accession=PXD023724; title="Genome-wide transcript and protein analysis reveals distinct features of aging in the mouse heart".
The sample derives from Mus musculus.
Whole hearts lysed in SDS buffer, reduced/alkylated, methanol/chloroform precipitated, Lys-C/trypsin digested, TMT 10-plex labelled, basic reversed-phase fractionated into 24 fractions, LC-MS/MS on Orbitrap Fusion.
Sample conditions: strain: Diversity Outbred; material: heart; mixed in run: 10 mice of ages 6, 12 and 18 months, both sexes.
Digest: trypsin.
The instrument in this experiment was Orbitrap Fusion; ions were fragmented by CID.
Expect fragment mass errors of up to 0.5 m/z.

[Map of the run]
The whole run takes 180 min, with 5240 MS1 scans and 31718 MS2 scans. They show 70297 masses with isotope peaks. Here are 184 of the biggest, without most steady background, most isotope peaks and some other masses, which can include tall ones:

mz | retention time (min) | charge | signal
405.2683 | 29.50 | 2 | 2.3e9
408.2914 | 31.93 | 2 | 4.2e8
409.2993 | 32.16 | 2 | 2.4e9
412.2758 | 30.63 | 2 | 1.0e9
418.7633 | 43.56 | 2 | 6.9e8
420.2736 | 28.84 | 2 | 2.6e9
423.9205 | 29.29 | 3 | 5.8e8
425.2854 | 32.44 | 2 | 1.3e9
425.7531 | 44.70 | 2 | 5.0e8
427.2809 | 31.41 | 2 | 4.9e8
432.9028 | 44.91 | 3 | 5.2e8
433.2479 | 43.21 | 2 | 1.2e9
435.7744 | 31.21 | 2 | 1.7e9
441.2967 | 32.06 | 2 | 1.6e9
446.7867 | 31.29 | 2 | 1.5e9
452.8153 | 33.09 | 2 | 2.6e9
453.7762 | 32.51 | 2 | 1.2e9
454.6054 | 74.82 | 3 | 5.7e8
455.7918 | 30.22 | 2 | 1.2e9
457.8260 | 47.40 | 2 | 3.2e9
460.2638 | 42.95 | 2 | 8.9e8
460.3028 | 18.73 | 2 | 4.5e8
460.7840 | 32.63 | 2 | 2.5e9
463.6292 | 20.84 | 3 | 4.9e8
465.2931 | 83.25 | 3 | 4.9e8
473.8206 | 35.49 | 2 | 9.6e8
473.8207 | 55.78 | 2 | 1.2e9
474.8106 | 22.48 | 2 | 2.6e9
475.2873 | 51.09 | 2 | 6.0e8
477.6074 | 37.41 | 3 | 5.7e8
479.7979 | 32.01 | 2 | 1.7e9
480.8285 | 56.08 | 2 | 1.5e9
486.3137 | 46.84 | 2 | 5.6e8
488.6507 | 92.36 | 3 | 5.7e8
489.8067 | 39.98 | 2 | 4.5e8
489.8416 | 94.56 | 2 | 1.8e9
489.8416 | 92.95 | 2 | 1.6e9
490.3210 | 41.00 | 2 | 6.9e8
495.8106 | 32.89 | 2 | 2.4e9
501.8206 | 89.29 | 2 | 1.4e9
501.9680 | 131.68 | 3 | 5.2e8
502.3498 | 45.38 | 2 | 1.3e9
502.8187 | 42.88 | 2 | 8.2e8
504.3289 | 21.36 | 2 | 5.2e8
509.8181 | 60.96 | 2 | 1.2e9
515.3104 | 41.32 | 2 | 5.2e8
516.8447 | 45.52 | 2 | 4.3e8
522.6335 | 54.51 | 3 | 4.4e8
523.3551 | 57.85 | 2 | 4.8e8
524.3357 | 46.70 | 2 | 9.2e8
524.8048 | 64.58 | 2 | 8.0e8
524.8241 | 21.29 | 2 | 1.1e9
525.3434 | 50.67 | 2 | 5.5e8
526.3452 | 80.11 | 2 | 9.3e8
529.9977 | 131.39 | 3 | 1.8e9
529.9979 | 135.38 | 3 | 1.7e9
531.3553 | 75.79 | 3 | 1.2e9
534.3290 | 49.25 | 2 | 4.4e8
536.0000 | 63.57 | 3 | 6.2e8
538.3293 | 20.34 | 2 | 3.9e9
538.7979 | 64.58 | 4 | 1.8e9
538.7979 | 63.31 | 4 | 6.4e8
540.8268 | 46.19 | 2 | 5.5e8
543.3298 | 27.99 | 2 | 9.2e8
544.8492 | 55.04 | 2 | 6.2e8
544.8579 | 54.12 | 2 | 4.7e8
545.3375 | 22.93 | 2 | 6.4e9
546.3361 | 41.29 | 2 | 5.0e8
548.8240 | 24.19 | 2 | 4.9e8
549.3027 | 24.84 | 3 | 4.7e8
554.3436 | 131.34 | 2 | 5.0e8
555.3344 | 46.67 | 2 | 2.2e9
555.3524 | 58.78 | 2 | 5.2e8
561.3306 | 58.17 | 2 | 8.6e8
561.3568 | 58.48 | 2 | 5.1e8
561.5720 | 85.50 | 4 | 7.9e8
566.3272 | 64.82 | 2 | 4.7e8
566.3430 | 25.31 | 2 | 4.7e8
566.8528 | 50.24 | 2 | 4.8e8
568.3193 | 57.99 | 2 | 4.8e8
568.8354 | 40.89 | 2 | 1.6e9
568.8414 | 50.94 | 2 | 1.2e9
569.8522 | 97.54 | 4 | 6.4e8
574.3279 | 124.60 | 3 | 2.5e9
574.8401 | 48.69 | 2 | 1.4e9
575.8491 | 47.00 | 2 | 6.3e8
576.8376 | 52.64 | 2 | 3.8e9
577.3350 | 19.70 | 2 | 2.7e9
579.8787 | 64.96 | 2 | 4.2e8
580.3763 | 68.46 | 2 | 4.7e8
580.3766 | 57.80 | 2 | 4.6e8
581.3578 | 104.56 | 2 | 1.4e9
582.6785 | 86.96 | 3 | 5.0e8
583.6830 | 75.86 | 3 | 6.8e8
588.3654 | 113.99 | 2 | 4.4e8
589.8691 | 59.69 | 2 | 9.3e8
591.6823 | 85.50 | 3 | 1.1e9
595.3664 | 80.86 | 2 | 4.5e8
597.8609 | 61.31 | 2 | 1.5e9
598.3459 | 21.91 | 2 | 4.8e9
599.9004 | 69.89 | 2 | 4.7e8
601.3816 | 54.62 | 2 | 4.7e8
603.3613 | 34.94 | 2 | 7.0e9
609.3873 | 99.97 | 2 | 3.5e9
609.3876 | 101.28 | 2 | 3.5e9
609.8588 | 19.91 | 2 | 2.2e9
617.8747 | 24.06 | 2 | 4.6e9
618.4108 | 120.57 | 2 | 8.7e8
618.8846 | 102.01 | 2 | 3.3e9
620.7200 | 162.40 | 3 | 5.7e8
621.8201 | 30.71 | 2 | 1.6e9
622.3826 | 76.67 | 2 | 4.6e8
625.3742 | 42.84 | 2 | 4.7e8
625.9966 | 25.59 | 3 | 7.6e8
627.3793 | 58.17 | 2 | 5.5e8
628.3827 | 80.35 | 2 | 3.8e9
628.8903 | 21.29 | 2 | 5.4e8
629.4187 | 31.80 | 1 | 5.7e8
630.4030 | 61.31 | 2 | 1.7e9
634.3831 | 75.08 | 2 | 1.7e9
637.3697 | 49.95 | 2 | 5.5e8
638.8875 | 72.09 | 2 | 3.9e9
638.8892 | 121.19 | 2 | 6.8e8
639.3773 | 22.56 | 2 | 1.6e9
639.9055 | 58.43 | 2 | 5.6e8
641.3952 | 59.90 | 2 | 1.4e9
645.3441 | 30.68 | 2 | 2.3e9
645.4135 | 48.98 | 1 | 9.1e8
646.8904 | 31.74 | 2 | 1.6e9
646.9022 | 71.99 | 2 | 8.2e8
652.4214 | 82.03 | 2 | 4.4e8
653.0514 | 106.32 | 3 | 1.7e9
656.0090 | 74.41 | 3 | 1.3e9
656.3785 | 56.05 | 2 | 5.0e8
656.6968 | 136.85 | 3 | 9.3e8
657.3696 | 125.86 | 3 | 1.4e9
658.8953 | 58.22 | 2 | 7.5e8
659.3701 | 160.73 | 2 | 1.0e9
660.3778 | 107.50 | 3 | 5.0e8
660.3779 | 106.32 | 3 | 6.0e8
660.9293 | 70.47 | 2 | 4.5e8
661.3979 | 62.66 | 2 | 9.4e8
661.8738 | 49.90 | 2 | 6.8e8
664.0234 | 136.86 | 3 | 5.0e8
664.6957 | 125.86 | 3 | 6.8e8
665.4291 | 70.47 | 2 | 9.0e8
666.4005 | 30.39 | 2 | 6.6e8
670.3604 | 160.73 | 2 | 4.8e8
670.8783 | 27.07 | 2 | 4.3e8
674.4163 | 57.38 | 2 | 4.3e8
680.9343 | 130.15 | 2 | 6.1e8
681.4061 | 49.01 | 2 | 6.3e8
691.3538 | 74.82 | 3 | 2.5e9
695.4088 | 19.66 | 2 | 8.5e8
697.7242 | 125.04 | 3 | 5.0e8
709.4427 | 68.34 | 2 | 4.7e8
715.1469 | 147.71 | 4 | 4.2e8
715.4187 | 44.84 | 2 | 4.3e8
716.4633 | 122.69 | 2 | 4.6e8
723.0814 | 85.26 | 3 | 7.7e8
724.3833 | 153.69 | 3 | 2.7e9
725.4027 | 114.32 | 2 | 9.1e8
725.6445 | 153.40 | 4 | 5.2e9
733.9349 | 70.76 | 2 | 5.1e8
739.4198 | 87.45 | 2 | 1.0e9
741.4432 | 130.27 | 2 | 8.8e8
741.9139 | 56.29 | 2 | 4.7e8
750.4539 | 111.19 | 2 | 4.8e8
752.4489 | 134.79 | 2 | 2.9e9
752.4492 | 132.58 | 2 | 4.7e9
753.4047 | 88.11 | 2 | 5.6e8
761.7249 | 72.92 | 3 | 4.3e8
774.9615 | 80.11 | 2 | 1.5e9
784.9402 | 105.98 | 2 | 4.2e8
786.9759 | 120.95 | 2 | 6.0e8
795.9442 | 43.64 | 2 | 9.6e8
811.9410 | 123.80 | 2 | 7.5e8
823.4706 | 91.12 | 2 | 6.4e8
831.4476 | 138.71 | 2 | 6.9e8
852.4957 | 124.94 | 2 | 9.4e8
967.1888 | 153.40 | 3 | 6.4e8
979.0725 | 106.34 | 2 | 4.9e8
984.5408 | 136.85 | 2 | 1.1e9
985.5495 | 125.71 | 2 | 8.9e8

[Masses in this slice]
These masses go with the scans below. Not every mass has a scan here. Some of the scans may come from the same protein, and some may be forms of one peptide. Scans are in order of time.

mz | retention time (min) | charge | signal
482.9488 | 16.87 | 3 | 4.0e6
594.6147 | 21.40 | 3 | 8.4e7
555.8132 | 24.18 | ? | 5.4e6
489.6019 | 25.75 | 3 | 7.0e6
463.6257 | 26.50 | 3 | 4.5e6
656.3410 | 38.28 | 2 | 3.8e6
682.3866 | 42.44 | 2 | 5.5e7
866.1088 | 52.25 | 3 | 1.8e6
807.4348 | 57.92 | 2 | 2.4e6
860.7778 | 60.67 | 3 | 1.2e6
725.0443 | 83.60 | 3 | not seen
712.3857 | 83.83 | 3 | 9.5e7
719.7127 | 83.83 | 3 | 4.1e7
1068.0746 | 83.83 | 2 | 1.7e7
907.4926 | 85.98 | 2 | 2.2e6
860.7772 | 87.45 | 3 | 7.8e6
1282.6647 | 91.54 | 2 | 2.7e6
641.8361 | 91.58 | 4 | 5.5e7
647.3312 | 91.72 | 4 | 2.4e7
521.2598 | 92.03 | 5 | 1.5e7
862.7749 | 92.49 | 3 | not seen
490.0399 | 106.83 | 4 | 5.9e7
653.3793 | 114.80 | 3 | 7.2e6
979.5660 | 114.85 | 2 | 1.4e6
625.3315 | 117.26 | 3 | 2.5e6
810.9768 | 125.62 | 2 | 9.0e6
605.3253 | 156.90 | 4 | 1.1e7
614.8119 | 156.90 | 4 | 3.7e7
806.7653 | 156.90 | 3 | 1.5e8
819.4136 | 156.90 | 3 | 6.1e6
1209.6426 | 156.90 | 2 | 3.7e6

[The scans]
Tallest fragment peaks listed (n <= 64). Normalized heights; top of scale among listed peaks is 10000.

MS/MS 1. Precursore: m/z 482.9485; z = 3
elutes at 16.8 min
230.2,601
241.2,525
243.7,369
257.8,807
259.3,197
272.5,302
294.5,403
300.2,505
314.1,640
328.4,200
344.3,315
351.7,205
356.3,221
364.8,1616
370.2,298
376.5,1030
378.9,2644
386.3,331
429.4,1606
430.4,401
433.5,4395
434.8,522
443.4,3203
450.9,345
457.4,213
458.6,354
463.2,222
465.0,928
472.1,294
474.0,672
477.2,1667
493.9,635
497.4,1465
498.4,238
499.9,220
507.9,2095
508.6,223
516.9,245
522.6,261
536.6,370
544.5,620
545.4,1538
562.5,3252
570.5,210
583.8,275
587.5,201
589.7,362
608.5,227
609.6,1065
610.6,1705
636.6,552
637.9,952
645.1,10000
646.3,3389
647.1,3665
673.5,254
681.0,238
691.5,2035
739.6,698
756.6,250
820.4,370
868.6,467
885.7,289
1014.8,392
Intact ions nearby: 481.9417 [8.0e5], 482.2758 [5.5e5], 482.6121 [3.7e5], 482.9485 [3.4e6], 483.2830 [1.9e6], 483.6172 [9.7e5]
Interpreted peaks: 433.5 (y2+) | 562.5 (y3+) | 443.4 (b5++) | 378.9 (b4++) | 507.9 (b6++) | 691.5 (y4+) | 610.6 (b3-NH3+) | 477.2 (p-H2O+++) | 545.4 (y3-NH3+) | 497.4 (b2-NH3+) | 609.6 (b3-H2O+) | 376.5 (y1+) | 257.8 (b2++) | 544.5 (y3-H2O+) | 1014.8 (b6+) | 820.4 (y5+) | 536.6 (b7++) | 386.3 (b1+) | 885.7 (b5+) | 756.6 (b4+) | 498.4 (b2-NH3+ isotope)
Likeliest peptide: [TMT6plex]-RQLEEEGK[TMT6plex]
Estimated confidence: 99%
From: Myosin-6 (Myh6, Q02566)

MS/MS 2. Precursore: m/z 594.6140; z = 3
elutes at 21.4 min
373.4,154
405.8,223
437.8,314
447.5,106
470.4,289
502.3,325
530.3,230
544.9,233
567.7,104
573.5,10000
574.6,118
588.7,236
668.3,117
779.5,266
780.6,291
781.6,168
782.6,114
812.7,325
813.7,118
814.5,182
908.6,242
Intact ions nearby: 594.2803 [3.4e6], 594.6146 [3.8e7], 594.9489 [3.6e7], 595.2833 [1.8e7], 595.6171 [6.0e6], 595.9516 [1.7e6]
Interpreted peaks: 502.3 (y6++) | 437.8 (y5++) | 470.4 (b2-NH3+) | 779.5 (b4+) | 908.6 (b5+) | 588.7 (p-H2O+++) | 530.3 (b6++)
Likeliest peptide: [TMT6plex]-EQYEEEM[Oxidation]EAK[TMT6plex] plus a sodium ion in place of a proton (+21.982 Da), site not determined
Estimated confidence: 40%
From: Myosin-6 (Myh6, Q02566), if the peptide is right

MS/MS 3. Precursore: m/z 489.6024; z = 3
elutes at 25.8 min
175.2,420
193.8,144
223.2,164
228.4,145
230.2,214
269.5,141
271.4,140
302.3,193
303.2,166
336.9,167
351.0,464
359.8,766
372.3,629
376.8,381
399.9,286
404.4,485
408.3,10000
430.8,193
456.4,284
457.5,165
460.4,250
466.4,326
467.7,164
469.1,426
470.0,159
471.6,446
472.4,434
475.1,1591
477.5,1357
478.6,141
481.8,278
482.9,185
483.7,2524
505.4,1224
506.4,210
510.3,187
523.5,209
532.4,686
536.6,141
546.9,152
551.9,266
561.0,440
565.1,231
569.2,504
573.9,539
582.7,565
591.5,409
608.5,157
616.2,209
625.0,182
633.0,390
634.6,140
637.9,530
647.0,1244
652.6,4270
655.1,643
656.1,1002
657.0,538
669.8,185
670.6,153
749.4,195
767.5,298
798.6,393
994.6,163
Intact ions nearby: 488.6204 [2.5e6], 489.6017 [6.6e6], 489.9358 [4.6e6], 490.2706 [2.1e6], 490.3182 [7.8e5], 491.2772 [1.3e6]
Interpreted peaks: 408.3 (b5++) | 652.6 (y5+) | 483.7 (p-H2O+++) | 647.0 (b9++) | 505.4 (y4+) | 404.4 (y3+) | 351.0 (b4++) | 175.2 (y1+) | 798.6 (b5-NH3+) | 767.5 (y6+) | 456.4 (b2-NH3+) | 481.8 (b6++) | 506.4 (y4+ isotope)
Likeliest peptide: [TMT6plex]-RSLNDFTTQR
Estimated confidence: 99%
From: Myosin-6 (Myh6, Q02566)

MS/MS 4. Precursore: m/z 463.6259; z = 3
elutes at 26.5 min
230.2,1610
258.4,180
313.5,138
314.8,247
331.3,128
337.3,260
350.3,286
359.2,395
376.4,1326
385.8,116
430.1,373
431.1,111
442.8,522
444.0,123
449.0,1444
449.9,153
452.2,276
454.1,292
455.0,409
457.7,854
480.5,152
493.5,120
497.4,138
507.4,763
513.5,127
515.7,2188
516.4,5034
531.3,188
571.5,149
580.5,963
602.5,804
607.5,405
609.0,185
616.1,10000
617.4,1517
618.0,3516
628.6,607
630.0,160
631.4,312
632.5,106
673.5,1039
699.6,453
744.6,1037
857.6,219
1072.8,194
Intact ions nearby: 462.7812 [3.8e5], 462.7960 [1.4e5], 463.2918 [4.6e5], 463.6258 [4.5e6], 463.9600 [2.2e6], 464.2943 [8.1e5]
Interpreted peaks: 515.7 (y8++ or y2-NH3+) | 376.4 (y1+) | 673.5 (b5+) | 744.6 (b6+) | 457.7 (p-H2O+++) | 602.5 (b4+) | 628.6 (y3-NH3+) | 699.6 (y4-NH3+) | 337.3 (b5++) | 857.6 (b7+)
Likeliest peptide: [TMT6plex]-EATAAALRK[TMT6plex]
Estimated confidence: 99%
From: Myosin-6 (Myh6, Q02566) (or a close relative)

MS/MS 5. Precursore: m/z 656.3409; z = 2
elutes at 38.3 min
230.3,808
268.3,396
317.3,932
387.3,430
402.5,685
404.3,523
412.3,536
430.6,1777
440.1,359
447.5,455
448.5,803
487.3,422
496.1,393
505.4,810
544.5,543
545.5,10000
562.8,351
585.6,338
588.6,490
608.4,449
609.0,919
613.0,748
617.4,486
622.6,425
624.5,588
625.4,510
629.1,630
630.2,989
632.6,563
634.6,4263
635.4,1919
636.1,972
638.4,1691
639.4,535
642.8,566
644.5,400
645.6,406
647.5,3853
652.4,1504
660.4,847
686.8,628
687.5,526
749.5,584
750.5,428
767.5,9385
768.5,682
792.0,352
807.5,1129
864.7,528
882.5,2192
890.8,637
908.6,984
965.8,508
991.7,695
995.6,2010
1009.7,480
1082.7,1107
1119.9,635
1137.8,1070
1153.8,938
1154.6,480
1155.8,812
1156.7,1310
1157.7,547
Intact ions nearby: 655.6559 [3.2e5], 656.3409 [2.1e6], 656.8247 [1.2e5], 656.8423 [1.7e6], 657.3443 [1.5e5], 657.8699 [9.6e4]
Compared with scan 3, the neutral mass is about 155.12 Da lighter. Recurring here: that scan's y3+, y4+, y5+ and y6+.
Interpreted peaks: 545.5 (b3+) | 767.5 (y6+) | 647.5 (p-H2O++) | 882.5 (y7+) | 995.6 (y8+) | 430.6 (b2+) | 652.4 (y5+) | 807.5 (b5+) | 1137.8 (b8+) | 908.6 (b6+) | 317.3 (b1+) | 660.4 (b4+) | 505.4 (y4+) | 991.7 (b7-H2O+) | 402.5 (a2+) | 768.5 (y6+ isotope) | 749.5 (y6-H2O+) | 412.3 (b2-H2O+) | 404.3 (y3+) | 1009.7 (b7+) | 387.3 (y3-NH3+) | 487.3 (y4-H2O+)
Likeliest peptide: [TMT6plex]-SLN[Deamidated]DFTTQR
Estimated confidence: 99%
From: Myosin-6 (Myh6, Q02566)

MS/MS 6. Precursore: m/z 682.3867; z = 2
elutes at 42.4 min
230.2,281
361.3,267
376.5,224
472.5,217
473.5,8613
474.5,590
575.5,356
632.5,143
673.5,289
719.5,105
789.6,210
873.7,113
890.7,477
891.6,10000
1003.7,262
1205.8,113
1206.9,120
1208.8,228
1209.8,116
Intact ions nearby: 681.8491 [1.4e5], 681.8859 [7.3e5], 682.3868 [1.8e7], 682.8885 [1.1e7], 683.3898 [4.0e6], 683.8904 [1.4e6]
Interpreted peaks: 891.6 (b7+) | 473.5 (y2+) | 474.5 (b2+) | 890.7 (y7+) | 575.5 (b3+) | 673.5 (p-H2O++) | 361.3 (b1+) | 1003.7 (y8+) | 376.5 (y1+) | 789.6 (y6+) | 632.5 (b4+) | 719.5 (b5+)
Likeliest peptide: [TMT6plex]-MLTGSGDPK[TMT6plex]
Estimated confidence: 99%
From: Cytochrome b-c1 complex subunit 6, mitochondrial (Uqcrh, P99028)

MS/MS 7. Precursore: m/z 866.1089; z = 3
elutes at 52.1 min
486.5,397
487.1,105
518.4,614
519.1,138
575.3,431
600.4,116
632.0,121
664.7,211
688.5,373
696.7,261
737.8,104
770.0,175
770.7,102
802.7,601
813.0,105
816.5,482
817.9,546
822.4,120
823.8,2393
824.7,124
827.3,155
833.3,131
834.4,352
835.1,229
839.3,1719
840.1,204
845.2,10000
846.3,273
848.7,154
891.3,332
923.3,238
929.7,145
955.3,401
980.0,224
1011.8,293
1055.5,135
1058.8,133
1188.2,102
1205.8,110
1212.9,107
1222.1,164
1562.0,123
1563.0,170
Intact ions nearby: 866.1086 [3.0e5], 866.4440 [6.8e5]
Interpreted peaks: 839.3 (y14++) | 518.4 (b5++) | 816.5 (y7+) | 575.3 (y5+) | 955.3 (b12++) | 688.5 (y6+) | 834.4 (b10++) | 891.3 (b11++) | 1011.8 (b13++) | 696.7 (b8++)
Likeliest peptide: [TMT6plex]-K[TMT6plex]M[Oxidation]EGDLNEM[Oxidation]EIQLSQANR
Estimated confidence: 99%
From: Myosin-6 (Myh6, Q02566)

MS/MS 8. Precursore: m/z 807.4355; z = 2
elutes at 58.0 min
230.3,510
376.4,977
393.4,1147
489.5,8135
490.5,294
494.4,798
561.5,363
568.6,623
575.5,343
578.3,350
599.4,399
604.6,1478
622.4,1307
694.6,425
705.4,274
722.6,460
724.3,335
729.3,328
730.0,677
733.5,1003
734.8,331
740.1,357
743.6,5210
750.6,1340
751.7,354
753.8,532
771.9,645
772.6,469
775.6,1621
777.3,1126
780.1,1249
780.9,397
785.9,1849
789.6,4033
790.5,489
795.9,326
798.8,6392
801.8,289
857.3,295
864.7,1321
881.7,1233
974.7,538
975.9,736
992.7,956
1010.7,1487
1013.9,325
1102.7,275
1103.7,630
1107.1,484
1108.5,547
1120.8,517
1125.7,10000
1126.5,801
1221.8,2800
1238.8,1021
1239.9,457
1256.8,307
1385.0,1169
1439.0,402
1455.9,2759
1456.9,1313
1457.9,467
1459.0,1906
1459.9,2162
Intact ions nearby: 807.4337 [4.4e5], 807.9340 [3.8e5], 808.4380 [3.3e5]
Interpreted peaks: 1125.7 (b7+) | 489.5 (y2+) | 798.8 (p-H2O++) | 1221.8 (y8+) | 1010.7 (b6+) | 604.6 (y3+) | 750.6 (b4+) | 864.7 (y5+) | 622.4 (b3+) | 881.7 (b5+) | 393.4 (b1+) | 1238.8 (b8+) | 733.5 (y4+ or b4-NH3+) | 376.4 (y1+) | 992.7 (y6+) | 1126.5 (b7+ isotope) | 494.4 (b2+) | 1103.7 (y7-NH3+) | 974.7 (y6-H2O+) | 1120.8 (y7+) | 722.6 (a4+) | 1239.9 (b8+ isotope) | 751.7 (b4+ isotope) | 490.5 (y2+ isotope) | 1102.7 (y7-H2O+)
Likeliest peptide: [TMT6plex]-YTQQMEDLK[TMT6plex]
Estimated confidence: 99%
From: Myosin-6 (Myh6, Q02566)

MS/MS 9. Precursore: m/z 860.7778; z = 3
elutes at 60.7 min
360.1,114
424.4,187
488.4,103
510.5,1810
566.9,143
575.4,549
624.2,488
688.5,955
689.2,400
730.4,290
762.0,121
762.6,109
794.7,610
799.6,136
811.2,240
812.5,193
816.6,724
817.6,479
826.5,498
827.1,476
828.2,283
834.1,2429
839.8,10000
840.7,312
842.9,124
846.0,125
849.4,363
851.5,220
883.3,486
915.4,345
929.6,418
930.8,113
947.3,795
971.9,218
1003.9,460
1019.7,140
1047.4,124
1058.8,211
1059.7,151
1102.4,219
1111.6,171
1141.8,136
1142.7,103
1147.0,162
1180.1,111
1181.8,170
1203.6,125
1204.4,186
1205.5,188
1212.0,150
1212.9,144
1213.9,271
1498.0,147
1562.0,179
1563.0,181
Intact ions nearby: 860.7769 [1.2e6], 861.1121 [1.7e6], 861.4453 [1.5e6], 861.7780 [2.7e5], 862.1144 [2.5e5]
Against scan 7, the neutral mass is about 15.99 Da lighter. The peaks in common include scan 7's y5+, y6+ and y7+. Shifted by that mass, divided by the ion's charge: scan 7's b5++ to 510.5, b10++ to 826.5, b11++ to 883.3, b12++ to 947.3, b13++ to 1003.9.
Interpreted peaks: 510.5 (b5++) | 688.5 (y6+) | 947.3 (b12++) | 816.6 (y7+) | 575.4 (y5+) | 826.5 (b10++) | 624.2 (b7++) | 883.3 (b11++) | 817.6 (y7+ isotope) | 1003.9 (b13++) | 929.6 (y8+) | 1102.4 (b15-H2O++) | 1058.8 (y9+) | 1059.7 (y9+ isotope)
Likeliest peptide: [TMT6plex]-K[TMT6plex]MEGDLNEM[Oxidation]EIQLSQANR
Estimated confidence: 99%
From: Myosin-6 (Myh6, Q02566)

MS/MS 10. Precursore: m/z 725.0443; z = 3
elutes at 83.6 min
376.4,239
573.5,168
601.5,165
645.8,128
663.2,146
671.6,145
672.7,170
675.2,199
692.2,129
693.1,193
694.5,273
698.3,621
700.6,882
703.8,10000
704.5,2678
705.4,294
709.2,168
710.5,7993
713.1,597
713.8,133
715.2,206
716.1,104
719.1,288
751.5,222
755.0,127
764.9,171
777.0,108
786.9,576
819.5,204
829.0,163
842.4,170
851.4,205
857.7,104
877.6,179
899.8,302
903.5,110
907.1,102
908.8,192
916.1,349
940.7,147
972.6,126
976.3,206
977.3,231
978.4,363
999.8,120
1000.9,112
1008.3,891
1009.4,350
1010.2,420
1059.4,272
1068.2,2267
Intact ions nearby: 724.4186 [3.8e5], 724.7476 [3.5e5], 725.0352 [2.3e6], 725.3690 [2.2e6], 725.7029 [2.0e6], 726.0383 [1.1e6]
Interpreted peaks: 786.9 (y13++) | 916.1 (y15++) | 719.1 (p-H2O+++) | 694.5 (y10++) | 376.4 (y1+) | 751.5 (y12++) | 851.4 (y14++)
Likeliest peptide: [TMT6plex]-LEEAGGATSVQIEM[Oxidation]NK[TMT6plex] + a sodium ion in place of a proton (+21.982 Da) (site open)
Estimated confidence: 30%
From: Myosin-6 (Myh6, Q02566) (or a close relative), if the peptide is right

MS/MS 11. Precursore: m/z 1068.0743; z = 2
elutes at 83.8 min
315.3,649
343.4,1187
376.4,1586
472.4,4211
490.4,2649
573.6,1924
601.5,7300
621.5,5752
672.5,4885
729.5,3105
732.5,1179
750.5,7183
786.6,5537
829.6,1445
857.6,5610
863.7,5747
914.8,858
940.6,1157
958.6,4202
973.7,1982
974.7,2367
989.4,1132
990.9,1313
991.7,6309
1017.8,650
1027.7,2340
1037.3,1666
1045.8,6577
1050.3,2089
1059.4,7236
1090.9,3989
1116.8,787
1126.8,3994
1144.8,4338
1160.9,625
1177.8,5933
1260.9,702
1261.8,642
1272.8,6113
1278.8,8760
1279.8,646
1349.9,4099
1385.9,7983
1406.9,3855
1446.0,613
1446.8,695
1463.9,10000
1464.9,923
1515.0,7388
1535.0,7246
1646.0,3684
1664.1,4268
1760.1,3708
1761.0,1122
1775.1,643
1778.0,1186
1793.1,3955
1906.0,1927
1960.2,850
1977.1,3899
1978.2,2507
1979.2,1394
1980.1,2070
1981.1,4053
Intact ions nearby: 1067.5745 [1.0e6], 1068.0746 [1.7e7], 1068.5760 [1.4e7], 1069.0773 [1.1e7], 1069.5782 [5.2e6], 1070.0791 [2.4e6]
Interpreted peaks: 1463.9 (y12+) | 1278.8 (y9+) | 1385.9 (b12+) | 1515.0 (b13+) | 601.5 (b3+) | 1535.0 (y13+) | 1059.4 (p-H2O++) | 750.5 (y4+) | 1045.8 (b9+) | 991.7 (y6+) | 1272.8 (b11+) | 1177.8 (y8+) | 621.5 (y3+) | 863.7 (y5+) | 857.6 (b7+) | 786.6 (b6+) | 672.5 (b4+) | 1144.8 (b10+) | 1664.1 (y14+) | 472.4 (b2+) | 958.6 (b8+) | 1349.9 (y10+) | 1126.8 (b10-H2O+) | 1090.9 (y7+) | 1793.1 (y15+) | 1406.9 (y11+) | 1760.1 (b15+) | 1646.0 (b14+) | 729.5 (b5+) | 490.4 (y2+) | 974.7 (y6-NH3+) | 1027.7 (b9-H2O+) | 973.7 (y6-H2O+) | 573.6 (a3+) | 376.4 (y1+) | 829.6 (a7+) | 343.4 (b1+) | 732.5 (y4-H2O+ or y12++) | 940.6 (b8-H2O+) | 1761.0 (b15+ isotope) | 1464.9 (y12+ isotope) | 1116.8 (a10+) | 1260.9 (y9-H2O+) | 1446.8 (y12-NH3+) | 1017.8 (a9+) | 315.3 (a1+) | 1279.8 (y9+ isotope) | 1775.1 (y15-H2O+) | 1160.9 (y8-NH3+) | 1446.0 (y12-H2O+)
Likeliest peptide: [TMT6plex]-LEEAGGATSVQIEMNK[TMT6plex]
Estimated confidence: 99%
From: Myosin-6 (Myh6, Q02566) (or a close relative)

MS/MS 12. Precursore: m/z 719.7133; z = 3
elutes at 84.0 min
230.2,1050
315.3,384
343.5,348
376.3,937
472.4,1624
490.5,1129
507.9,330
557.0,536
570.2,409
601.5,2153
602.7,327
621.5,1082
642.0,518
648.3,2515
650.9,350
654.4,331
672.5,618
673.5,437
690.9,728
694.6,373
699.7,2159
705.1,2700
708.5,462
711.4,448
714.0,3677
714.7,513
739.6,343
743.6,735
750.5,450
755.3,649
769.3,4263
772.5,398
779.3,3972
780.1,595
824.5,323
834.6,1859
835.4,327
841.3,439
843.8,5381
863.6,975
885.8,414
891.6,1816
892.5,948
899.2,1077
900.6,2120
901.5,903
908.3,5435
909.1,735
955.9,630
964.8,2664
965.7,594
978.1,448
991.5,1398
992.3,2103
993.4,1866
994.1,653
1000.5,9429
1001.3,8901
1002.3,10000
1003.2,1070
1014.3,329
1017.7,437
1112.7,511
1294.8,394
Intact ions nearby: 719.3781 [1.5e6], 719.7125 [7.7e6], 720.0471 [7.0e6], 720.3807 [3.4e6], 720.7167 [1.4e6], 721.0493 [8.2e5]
Interpreted peaks: nothing assigned
Likeliest peptide: none found

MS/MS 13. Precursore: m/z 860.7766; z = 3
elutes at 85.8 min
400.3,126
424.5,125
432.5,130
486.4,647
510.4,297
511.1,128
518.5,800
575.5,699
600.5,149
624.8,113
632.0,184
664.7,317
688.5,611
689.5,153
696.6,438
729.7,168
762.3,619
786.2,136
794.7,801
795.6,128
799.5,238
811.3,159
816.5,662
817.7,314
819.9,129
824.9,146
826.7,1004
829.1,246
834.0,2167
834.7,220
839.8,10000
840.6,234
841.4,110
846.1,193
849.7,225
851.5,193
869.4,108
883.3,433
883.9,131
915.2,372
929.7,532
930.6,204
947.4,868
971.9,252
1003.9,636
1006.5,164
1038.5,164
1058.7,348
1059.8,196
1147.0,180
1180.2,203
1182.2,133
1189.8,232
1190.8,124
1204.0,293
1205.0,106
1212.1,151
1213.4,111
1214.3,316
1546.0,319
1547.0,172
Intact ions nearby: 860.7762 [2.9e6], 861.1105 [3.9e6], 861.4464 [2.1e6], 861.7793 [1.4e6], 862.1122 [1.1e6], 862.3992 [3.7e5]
Same precursor as scan 9, but 25 min later. A modification may sit on another residue here, which would move the fragments between the two sites. Shared peaks include that scan's b11++, b12++, b13++, y5+, y6+, y7+, y8+ and y9+.
Interpreted peaks: 826.7 (b10++) | 947.4 (b12++) | 518.5 (b5++) | 575.5 (y5+) | 816.5 (y7+) | 1003.9 (b13++) | 762.3 (b9++) | 688.5 (y6+) | 929.7 (y8+) | 696.6 (b8++) | 883.3 (b11++) | 915.2 (y16-H2O++) | 1058.7 (y9+) | 1546.0 (y13+) | 1204.0 (b17++) | 799.5 (y7-NH3+) | 1189.8 (y10+) | 930.6 (y8+ isotope) | 1059.8 (y9+ isotope) | 1547.0 (y13+ isotope) | 689.5 (y6+ isotope) | 1190.8 (y10+ isotope)
Likeliest peptide: [TMT6plex]-K[TMT6plex]M[Oxidation]EGDLNEMEIQLSQANR
Estimated confidence: 98%
From: Myosin-6 (Myh6, Q02566)

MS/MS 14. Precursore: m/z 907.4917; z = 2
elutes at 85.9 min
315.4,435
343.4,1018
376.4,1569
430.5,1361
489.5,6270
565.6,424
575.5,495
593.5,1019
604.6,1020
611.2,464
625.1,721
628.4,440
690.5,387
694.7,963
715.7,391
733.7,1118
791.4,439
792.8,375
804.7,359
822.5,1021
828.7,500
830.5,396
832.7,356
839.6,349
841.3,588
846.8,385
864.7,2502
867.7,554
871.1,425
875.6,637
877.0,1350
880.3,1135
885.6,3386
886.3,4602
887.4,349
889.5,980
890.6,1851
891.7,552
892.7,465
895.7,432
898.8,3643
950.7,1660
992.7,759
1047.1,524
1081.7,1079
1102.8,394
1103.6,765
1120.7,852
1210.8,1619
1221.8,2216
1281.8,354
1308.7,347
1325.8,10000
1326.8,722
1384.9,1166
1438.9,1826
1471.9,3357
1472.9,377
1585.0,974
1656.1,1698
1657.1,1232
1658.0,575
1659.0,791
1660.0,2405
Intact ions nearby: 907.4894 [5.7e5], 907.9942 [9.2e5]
Against scan 8, this peptide measures about 200.11 Da heavier. The peaks in common include that scan's y1+, y2+, y3+, y5+, y6+, y7+ and y8+. Moved by the same mass: that scan's b1+ to 593.5 (b3+ here), b2+ to 694.7 (b4+ here), b3+ to 822.5 (b5+ here), b4+ to 950.7 (b6+ here), b5+ to 1081.7 (b7+ here).
Interpreted peaks: 1325.8 (b9+) | 489.5 (y2+) | 898.8 (p-H2O++) | 1471.9 (y10+) | 864.7 (y5+) | 1221.8 (y8+) | 1438.9 (b10+) | 950.7 (b6+) | 1210.8 (b8+) | 376.4 (y1+) | 430.5 (b2+) | 1384.9 (y9+) | 733.7 (y4+) | 1081.7 (b7+) | 822.5 (b5+) | 604.6 (y3+) | 593.5 (b3+) | 343.4 (b1+) | 694.7 (b4+) | 1120.7 (y7+) | 1103.6 (y7-NH3+) | 992.7 (y6+) | 1326.8 (b9+ isotope) | 575.5 (b3-H2O+) | 315.4 (a1+) | 565.6 (a3+) | 1102.8 (y7-H2O+) | 715.7 (y4-H2O+) | 1472.9 (y10+ isotope) | 804.7 (b5-H2O+) | 1308.7 (b9-NH3+)
Likeliest peptide: [TMT6plex]-LSYTQQMEDLK[TMT6plex]
Estimated confidence: 99%
From: Myosin-6 (Myh6, Q02566)

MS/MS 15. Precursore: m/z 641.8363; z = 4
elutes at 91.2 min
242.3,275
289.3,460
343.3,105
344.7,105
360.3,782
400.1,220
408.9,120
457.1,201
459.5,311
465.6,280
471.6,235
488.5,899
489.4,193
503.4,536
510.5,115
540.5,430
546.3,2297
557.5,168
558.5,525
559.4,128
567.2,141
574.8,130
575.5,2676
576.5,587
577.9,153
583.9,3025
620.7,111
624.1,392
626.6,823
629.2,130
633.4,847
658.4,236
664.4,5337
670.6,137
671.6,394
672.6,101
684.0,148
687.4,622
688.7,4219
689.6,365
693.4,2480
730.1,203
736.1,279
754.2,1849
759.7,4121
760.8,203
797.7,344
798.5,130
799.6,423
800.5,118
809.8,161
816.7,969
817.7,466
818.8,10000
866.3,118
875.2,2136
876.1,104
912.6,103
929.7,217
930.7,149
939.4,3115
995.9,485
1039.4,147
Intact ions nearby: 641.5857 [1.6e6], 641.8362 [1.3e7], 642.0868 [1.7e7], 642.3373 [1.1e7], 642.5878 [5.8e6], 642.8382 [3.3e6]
Compared with scan 13, this peptide measures about 15.99 Da lighter. Shared peaks include that scan's y5+, y7+ and y8+. Moved by the same mass, divided by the ion's charge: that scan's b9++ to 754.2, b10++ to 818.8, b11++ to 875.2, b12++ to 939.4, b13++ to 995.9.
Interpreted peaks: 818.8 (b10++) | 688.7 (y6+ or b8++) | 939.4 (b12++) | 575.5 (y5+) | 875.2 (b11++) | 754.2 (b9++) | 816.7 (y7+) | 488.5 (y4+) | 360.3 (y3+) | 576.5 (y5+ isotope) | 558.5 (y5-NH3+) | 995.9 (b13++) | 817.7 (y7+ isotope) | 289.3 (y2+) | 799.6 (y7-NH3+) | 671.6 (y6-NH3+) | 624.1 (b7++) | 465.6 (y8++) | 929.7 (y8+) | 489.4 (y4+ isotope) | 930.7 (y8+ isotope) | 559.4 (y5-NH3+ isotope) | 800.5 (y7-NH3+ isotope) | 672.6 (y6-NH3+ isotope)
Likeliest peptide: [TMT6plex]-K[TMT6plex]MEGDLNEMEIQLSQANR
Estimated confidence: 99%
From: Myosin-6 (Myh6, Q02566)

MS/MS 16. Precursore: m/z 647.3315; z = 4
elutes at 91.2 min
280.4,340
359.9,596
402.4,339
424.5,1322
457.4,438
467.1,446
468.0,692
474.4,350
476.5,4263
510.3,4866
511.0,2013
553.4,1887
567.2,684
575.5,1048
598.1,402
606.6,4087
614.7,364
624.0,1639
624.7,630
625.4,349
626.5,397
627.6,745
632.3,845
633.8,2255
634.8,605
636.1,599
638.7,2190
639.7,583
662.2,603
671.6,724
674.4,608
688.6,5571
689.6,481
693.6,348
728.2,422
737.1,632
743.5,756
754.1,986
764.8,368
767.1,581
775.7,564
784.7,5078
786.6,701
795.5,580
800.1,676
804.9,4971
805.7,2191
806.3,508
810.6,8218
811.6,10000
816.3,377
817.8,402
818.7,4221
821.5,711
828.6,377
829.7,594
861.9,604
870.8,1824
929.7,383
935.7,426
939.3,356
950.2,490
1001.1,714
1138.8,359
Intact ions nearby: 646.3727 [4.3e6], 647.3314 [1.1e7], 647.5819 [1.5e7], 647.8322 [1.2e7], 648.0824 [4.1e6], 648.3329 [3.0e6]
Compared with scan 15, the neutral mass is about 21.98 Da heavier. Shared peaks include scan 15's b7++, b9++, y5+, y7+ and y8+. Moved by the same mass, divided by the ion's charge: that scan's b12++ to 950.2.
Interpreted peaks: 688.6 (b8++ or y6+) | 784.7 (y13++) | 510.3 (b5++) | 606.6 (y10++) | 870.8 (y15++) | 624.0 (b7++) | 424.5 (b3++) | 575.5 (y5+) | 754.1 (b9++) | 950.2 (b12++) | 929.7 (y8+) | 816.3 (y7+)
Likeliest peptide: [TMT6plex]-K[TMT6plex]MEGDLNEMEIQLSQANR with a sodium ion in place of a proton (+21.982 Da) (unlocalised)
Estimated confidence: 90%
From: Myosin-6 (Myh6, Q02566)

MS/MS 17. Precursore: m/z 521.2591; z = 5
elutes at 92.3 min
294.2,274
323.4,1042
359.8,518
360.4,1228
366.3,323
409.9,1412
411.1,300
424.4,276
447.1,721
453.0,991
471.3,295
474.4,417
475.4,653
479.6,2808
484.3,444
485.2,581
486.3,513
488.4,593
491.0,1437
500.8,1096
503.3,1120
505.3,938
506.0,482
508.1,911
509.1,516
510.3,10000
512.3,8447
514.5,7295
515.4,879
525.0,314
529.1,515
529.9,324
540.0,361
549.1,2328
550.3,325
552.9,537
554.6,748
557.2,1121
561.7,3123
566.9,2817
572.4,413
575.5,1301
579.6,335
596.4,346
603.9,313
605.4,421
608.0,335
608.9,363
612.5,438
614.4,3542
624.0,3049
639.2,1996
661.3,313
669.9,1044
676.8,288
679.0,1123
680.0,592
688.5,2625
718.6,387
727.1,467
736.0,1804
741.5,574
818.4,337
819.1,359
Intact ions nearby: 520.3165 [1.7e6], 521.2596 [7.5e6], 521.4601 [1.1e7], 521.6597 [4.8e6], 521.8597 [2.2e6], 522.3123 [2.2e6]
Interpreted peaks: nothing assigned
Likeliest peptide: unassigned

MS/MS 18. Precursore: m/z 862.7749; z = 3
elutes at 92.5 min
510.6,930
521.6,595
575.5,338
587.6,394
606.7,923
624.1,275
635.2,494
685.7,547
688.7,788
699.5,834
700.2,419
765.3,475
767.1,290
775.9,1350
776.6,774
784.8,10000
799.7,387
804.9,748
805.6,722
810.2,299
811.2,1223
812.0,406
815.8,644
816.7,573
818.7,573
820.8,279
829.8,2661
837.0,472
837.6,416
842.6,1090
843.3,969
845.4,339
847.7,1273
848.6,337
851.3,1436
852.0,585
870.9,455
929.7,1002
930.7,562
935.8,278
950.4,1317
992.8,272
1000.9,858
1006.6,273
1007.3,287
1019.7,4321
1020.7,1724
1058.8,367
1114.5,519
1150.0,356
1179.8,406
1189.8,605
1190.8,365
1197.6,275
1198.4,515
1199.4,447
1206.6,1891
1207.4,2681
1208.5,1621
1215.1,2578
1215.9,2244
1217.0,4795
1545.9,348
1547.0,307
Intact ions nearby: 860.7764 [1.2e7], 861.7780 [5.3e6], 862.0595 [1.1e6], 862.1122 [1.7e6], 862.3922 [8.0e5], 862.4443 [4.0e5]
The same neutral mass as scan 16, in a different charge state. A modification may sit on another residue here, which would move the fragments between the two sites. Recurring here: that scan's b5++, b7++, b12++, y5+, y8+ and y13++.
Interpreted peaks: 784.8 (y13++) | 1019.7 (b5+) | 829.8 (b10++) | 1206.6 (b17++) | 1020.7 (b5+ isotope) | 950.4 (b12++) | 847.7 (b3+) | 929.7 (y8+) | 510.6 (b5++) | 1000.9 (y17++) | 699.5 (b8++) | 688.7 (y6+) | 1189.8 (y10+) | 930.7 (y8+ isotope) | 1114.5 (b15++) | 765.3 (b9++) | 587.6 (b1+) | 1058.8 (y9+) | 1190.8 (y10+ isotope) | 1150.0 (b16++) | 575.5 (y5+) | 848.6 (b3+ isotope) | 624.1 (b7++) | 1006.6 (b13++)
Likeliest peptide: [TMT6plex]-K[TMT6plex]MEGDLNEMEIQLSQANR, carrying a sodium ion in place of a proton (+21.982 Da) at an undetermined site
Estimated confidence: 90%
From: Myosin-6 (Myh6, Q02566)

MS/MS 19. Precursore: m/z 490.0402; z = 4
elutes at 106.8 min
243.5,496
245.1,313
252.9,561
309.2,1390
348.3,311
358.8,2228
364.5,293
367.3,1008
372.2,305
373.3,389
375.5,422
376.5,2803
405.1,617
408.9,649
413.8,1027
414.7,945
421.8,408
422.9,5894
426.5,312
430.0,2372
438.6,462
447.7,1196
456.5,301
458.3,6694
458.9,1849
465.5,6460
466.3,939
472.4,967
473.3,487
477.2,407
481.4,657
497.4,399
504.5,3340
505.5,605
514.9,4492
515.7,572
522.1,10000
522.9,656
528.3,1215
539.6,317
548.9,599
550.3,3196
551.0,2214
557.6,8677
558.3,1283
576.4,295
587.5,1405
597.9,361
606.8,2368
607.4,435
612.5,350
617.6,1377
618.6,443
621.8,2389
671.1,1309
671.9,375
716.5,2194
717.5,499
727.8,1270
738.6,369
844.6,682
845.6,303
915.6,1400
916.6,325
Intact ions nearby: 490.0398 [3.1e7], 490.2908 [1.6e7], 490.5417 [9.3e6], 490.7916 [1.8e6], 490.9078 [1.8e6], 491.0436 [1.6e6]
Interpreted peaks: 522.1 (y7++) | 557.6 (y8++) | 458.3 (b6++) | 465.5 (y6++) | 422.9 (b5++) | 514.9 (b7++) | 504.5 (y2+) | 550.3 (b8++) | 376.5 (y1+) | 621.8 (y9++) | 430.0 (y5++) | 358.8 (b4++) | 716.5 (b4+) | 587.5 (b3+) | 915.6 (b6+) | 617.6 (y3+) | 671.1 (b10++) | 727.8 (b11++) | 472.4 (b2+) | 844.6 (b5+) | 505.5 (y2+ isotope) | 717.5 (b4+ isotope) | 618.6 (y3+ isotope) | 373.3 (y4++) | 916.6 (b6+ isotope) | 845.6 (b5+ isotope)
Likeliest peptide: [TMT6plex]-IEDEQALALQLQK[TMT6plex]
Estimated confidence: 99%
From: Myosin-6 (Myh6, Q02566)

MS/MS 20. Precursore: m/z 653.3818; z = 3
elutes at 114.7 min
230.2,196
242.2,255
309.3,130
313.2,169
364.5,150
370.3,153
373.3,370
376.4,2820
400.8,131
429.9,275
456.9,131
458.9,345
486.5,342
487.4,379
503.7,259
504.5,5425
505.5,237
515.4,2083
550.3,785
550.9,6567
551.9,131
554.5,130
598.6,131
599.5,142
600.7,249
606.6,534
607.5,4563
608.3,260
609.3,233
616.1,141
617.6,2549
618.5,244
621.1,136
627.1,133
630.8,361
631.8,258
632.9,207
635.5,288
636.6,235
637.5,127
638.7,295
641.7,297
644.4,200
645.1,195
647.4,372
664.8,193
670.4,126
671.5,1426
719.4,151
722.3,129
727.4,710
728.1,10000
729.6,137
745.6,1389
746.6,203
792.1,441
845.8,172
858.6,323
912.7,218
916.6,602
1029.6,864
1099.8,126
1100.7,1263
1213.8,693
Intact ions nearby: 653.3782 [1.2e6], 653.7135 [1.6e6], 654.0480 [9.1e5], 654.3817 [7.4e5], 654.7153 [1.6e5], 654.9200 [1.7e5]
Relative to scan 19, the neutral mass is about 0.99 Da heavier. Recurring here: scan 19's b7++, b10++, b11++, y1+, y2+, y3+, y4++ and y5++.
Interpreted peaks: 728.1 (b11++) | 550.9 (b8++) | 504.5 (y2+) | 607.5 (b9++) | 376.4 (y1+) | 617.6 (y3+) | 515.4 (b7++) | 671.5 (b10++) | 745.6 (y4+) | 1100.7 (b8+) | 1029.6 (b7+) | 1213.8 (b9+) | 916.6 (b6+) | 792.1 (b12++) | 487.4 (y2-NH3+) | 373.3 (y4++) | 458.9 (b6++) | 486.5 (y2-H2O+) | 858.6 (y5+) | 429.9 (y5++) | 618.5 (y3+ isotope) | 505.5 (y2+ isotope) | 912.7 (y6-NH3+) | 746.6 (y4+ isotope)
Likeliest peptide: [TMT6plex]-IEDEQ[Deamidated]ALALQLQK[TMT6plex]
Estimated confidence: 90%
From: Myosin-6 (Myh6, Q02566)

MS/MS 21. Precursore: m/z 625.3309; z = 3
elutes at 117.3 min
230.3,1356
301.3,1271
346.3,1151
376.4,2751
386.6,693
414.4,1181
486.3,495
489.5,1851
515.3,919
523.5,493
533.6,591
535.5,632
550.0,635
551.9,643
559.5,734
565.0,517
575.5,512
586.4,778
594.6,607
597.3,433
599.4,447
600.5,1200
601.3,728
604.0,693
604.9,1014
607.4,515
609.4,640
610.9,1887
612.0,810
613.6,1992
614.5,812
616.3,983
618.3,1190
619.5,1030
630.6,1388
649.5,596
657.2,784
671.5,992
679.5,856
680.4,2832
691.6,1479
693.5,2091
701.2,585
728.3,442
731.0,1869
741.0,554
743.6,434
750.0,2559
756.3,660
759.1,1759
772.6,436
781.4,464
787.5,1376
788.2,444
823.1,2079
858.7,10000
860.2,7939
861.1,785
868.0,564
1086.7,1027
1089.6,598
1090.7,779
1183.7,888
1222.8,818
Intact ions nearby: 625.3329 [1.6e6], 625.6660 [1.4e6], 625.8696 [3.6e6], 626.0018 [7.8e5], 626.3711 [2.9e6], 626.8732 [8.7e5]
Interpreted peaks: 680.4 (y10++) | 376.4 (y1+) | 750.0 (b12++) | 693.5 (b11++) | 731.0 (y11++) | 489.5 (y2+) | 630.6 (b4+) | 787.5 (y12++) | 301.3 (b1+) | 600.5 (y3-H2O+) | 414.4 (b2+) | 671.5 (y10-H2O++) | 551.9 (y7++) | 741.0 (b12-H2O++) | 486.3 (y6++) | 772.6 (b6+)
Likeliest peptide: [TMT6plex]-AITDAAMMAEELK[TMT6plex] with a sodium ion in place of a proton (+21.982 Da); the site is not settled
Estimated confidence: 90%
From: Myosin-6 (Myh6, Q02566) (or a close relative)

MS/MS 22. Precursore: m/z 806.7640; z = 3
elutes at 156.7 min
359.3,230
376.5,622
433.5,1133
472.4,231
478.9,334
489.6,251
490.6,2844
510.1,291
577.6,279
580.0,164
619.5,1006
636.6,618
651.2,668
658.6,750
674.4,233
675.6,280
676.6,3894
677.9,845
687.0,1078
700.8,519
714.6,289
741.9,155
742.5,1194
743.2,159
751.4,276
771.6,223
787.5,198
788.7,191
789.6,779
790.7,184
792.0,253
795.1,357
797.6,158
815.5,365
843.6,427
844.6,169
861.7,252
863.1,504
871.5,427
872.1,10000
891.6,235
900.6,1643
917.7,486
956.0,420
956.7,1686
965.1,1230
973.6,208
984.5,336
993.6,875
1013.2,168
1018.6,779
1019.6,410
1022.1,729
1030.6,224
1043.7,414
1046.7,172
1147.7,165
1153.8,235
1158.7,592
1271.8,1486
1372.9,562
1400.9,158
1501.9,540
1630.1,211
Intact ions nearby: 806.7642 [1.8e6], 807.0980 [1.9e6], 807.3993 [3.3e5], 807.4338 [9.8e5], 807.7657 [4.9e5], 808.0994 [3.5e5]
Interpreted peaks: 872.1 (b13++) | 676.6 (y5+) | 490.6 (y3+) | 956.7 (b6+) | 900.6 (b14++) | 1271.8 (b9+) | 965.1 (b15++) | 742.5 (b11-H2O++) | 433.5 (y2+) | 687.0 (b10++) | 619.5 (y4+) | 993.6 (b16++) | 677.9 (b10-H2O++) | 789.6 (y6+) | 658.6 (y5-H2O+) | 1022.1 (b17++) | 376.5 (y1+) | 636.6 (b9++) | 1158.7 (b8+) | 1372.9 (b10+) | 1501.9 (b11+) | 863.1 (b13-H2O++) | 843.6 (b5+) | 1043.7 (b7+) | 714.6 (b4+) | 891.6 (b14-H2O++) | 472.4 (y3-H2O+) | 771.6 (y6-H2O+) | 790.7 (y6+ isotope) | 1046.7 (y8+) | 844.6 (b5+ isotope) | 1147.7 (y9+)
Likeliest peptide: [TMT6plex]-NLQEEISDLTEQLGEGGK[TMT6plex]
Estimated confidence: 99%
From: Myosin-6 (Myh6, Q02566)

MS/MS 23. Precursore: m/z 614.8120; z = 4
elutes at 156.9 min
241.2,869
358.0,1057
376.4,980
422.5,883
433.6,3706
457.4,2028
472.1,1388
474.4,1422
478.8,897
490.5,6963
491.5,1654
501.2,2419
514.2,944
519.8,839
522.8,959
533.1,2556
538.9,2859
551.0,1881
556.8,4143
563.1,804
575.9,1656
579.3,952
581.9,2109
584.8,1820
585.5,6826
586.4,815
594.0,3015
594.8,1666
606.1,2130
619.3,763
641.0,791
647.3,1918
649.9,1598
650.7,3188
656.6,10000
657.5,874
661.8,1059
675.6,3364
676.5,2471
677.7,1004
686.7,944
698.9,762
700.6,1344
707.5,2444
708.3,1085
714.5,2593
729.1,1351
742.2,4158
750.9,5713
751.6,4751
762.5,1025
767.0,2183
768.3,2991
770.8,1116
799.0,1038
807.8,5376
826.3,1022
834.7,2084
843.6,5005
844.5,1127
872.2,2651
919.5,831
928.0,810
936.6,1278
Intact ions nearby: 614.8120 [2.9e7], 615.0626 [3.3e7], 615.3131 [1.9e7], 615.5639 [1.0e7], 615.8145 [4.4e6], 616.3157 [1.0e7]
Relative to scan 22, this peptide measures about 37.95 Da heavier. Shared peaks include that scan's b4+, b5+, y1+, y2+, y3+ and y5+. Shifted by that mass, divided by the ion's charge: that scan's b14++ to 919.5.
Interpreted peaks: 490.5 (y3+) | 585.5 (b3+) | 750.9 (y12++) | 807.8 (y13++) | 843.6 (b5+) | 433.6 (y2+) | 872.2 (y14++) | 714.5 (b4+) | 676.5 (y5+) | 707.5 (y11++) | 834.7 (b12++) | 457.4 (b2+) | 491.5 (y3+ isotope) | 649.9 (y10++) | 936.6 (y15++) | 844.5 (b5+ isotope) | 376.4 (y1+) | 919.5 (b14++) | 586.4 (b3+ isotope) | 641.0 (y10-H2O++)
Likeliest peptide: [TMT6plex]-NLQEEISDLTEQLGEGGK[TMT6plex] and a calcium ion in place of two protons (+37.947 Da), position not fixed by the fragments
Estimated confidence: 90%
From: Myosin-6 (Myh6, Q02566)

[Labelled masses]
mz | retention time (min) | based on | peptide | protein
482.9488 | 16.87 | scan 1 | [TMT6plex]-RQLEEEGK[TMT6plex] | Myh6
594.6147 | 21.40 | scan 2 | [TMT6plex]-EQYEEEM[Oxidation]EAK[TMT6plex] plus a sodium ion in place of a proton (+21.982 Da), site not determined (only a guess) | Myh6, if the peptide is right
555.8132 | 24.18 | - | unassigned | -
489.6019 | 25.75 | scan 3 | [TMT6plex]-RSLNDFTTQR | Myh6
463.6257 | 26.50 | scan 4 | [TMT6plex]-EATAAALRK[TMT6plex] | Myh6 (or a close relative)
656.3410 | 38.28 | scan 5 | [TMT6plex]-SLN[Deamidated]DFTTQR | Myh6
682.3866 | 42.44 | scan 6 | [TMT6plex]-MLTGSGDPK[TMT6plex] | Uqcrh
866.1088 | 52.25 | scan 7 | [TMT6plex]-K[TMT6plex]M[Oxidation]EGDLNEM[Oxidation]EIQLSQANR | Myh6
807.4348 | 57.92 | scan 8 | [TMT6plex]-YTQQMEDLK[TMT6plex] | Myh6
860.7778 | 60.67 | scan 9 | [TMT6plex]-K[TMT6plex]MEGDLNEM[Oxidation]EIQLSQANR | Myh6
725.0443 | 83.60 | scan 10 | [TMT6plex]-LEEAGGATSVQIEM[Oxidation]NK[TMT6plex] with a sodium ion in place of a proton (+21.982 Da) (unlocalised) (only a guess) | Myh6 (or a close relative), if the peptide is right
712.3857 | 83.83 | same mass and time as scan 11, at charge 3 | [TMT6plex]-LEEAGGATSVQIEMNK[TMT6plex] | Myh6 (or a close relative)
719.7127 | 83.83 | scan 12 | unassigned | -
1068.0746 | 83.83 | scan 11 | [TMT6plex]-LEEAGGATSVQIEMNK[TMT6plex] | Myh6 (or a close relative)
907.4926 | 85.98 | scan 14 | [TMT6plex]-LSYTQQMEDLK[TMT6plex] | Myh6
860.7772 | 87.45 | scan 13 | [TMT6plex]-K[TMT6plex]M[Oxidation]EGDLNEMEIQLSQANR | Myh6
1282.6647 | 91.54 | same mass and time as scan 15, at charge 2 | [TMT6plex]-K[TMT6plex]MEGDLNEMEIQLSQANR | Myh6
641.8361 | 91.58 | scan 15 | [TMT6plex]-K[TMT6plex]MEGDLNEMEIQLSQANR | Myh6
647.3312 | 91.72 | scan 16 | [TMT6plex]-K[TMT6plex]MEGDLNEMEIQLSQANR with a sodium ion in place of a proton (+21.982 Da); the site is not settled | Myh6
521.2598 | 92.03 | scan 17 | unassigned | -
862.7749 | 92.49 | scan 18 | [TMT6plex]-K[TMT6plex]MEGDLNEMEIQLSQANR, carrying a sodium ion in place of a proton (+21.982 Da) at an undetermined site | Myh6
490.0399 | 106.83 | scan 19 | [TMT6plex]-IEDEQALALQLQK[TMT6plex] | Myh6
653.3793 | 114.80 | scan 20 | [TMT6plex]-IEDEQ[Deamidated]ALALQLQK[TMT6plex] | Myh6
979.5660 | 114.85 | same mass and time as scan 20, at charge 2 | [TMT6plex]-IEDEQ[Deamidated]ALALQLQK[TMT6plex] | Myh6
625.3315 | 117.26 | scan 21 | [TMT6plex]-AITDAAMMAEELK[TMT6plex], carrying a sodium ion in place of a proton (+21.982 Da) at an undetermined site | Myh6 (or a close relative)
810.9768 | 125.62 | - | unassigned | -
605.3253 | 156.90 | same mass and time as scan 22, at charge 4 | [TMT6plex]-NLQEEISDLTEQLGEGGK[TMT6plex] | Myh6
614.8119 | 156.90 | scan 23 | [TMT6plex]-NLQEEISDLTEQLGEGGK[TMT6plex] + a calcium ion in place of two protons (+37.947 Da) (site open) | Myh6
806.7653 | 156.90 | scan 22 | [TMT6plex]-NLQEEISDLTEQLGEGGK[TMT6plex] | Myh6
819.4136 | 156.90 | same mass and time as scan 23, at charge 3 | [TMT6plex]-NLQEEISDLTEQLGEGGK[TMT6plex] and a calcium ion in place of two protons (+37.947 Da), position not fixed by the fragments | Myh6
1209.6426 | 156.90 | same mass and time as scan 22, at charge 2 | [TMT6plex]-NLQEEISDLTEQLGEGGK[TMT6plex] | Myh6

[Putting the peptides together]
- Scans 1, 3, 4, 5, 7, 8, 9, 11, 13, 14, 15, 16, 18, 19, 20, 21, 22 and 23: 11 peptides of Myosin-6 (Myh6, Q02566). These scans cover residues 1096-1108, 1152-1167, 1188-1196, 1270-1279, 1308-1326, 1506-1523, 1619-1636 and 1760-1772 of its 1938 residues. 3 of the peptides could also come from a close relative. Scans 2 and 10 may belong here too.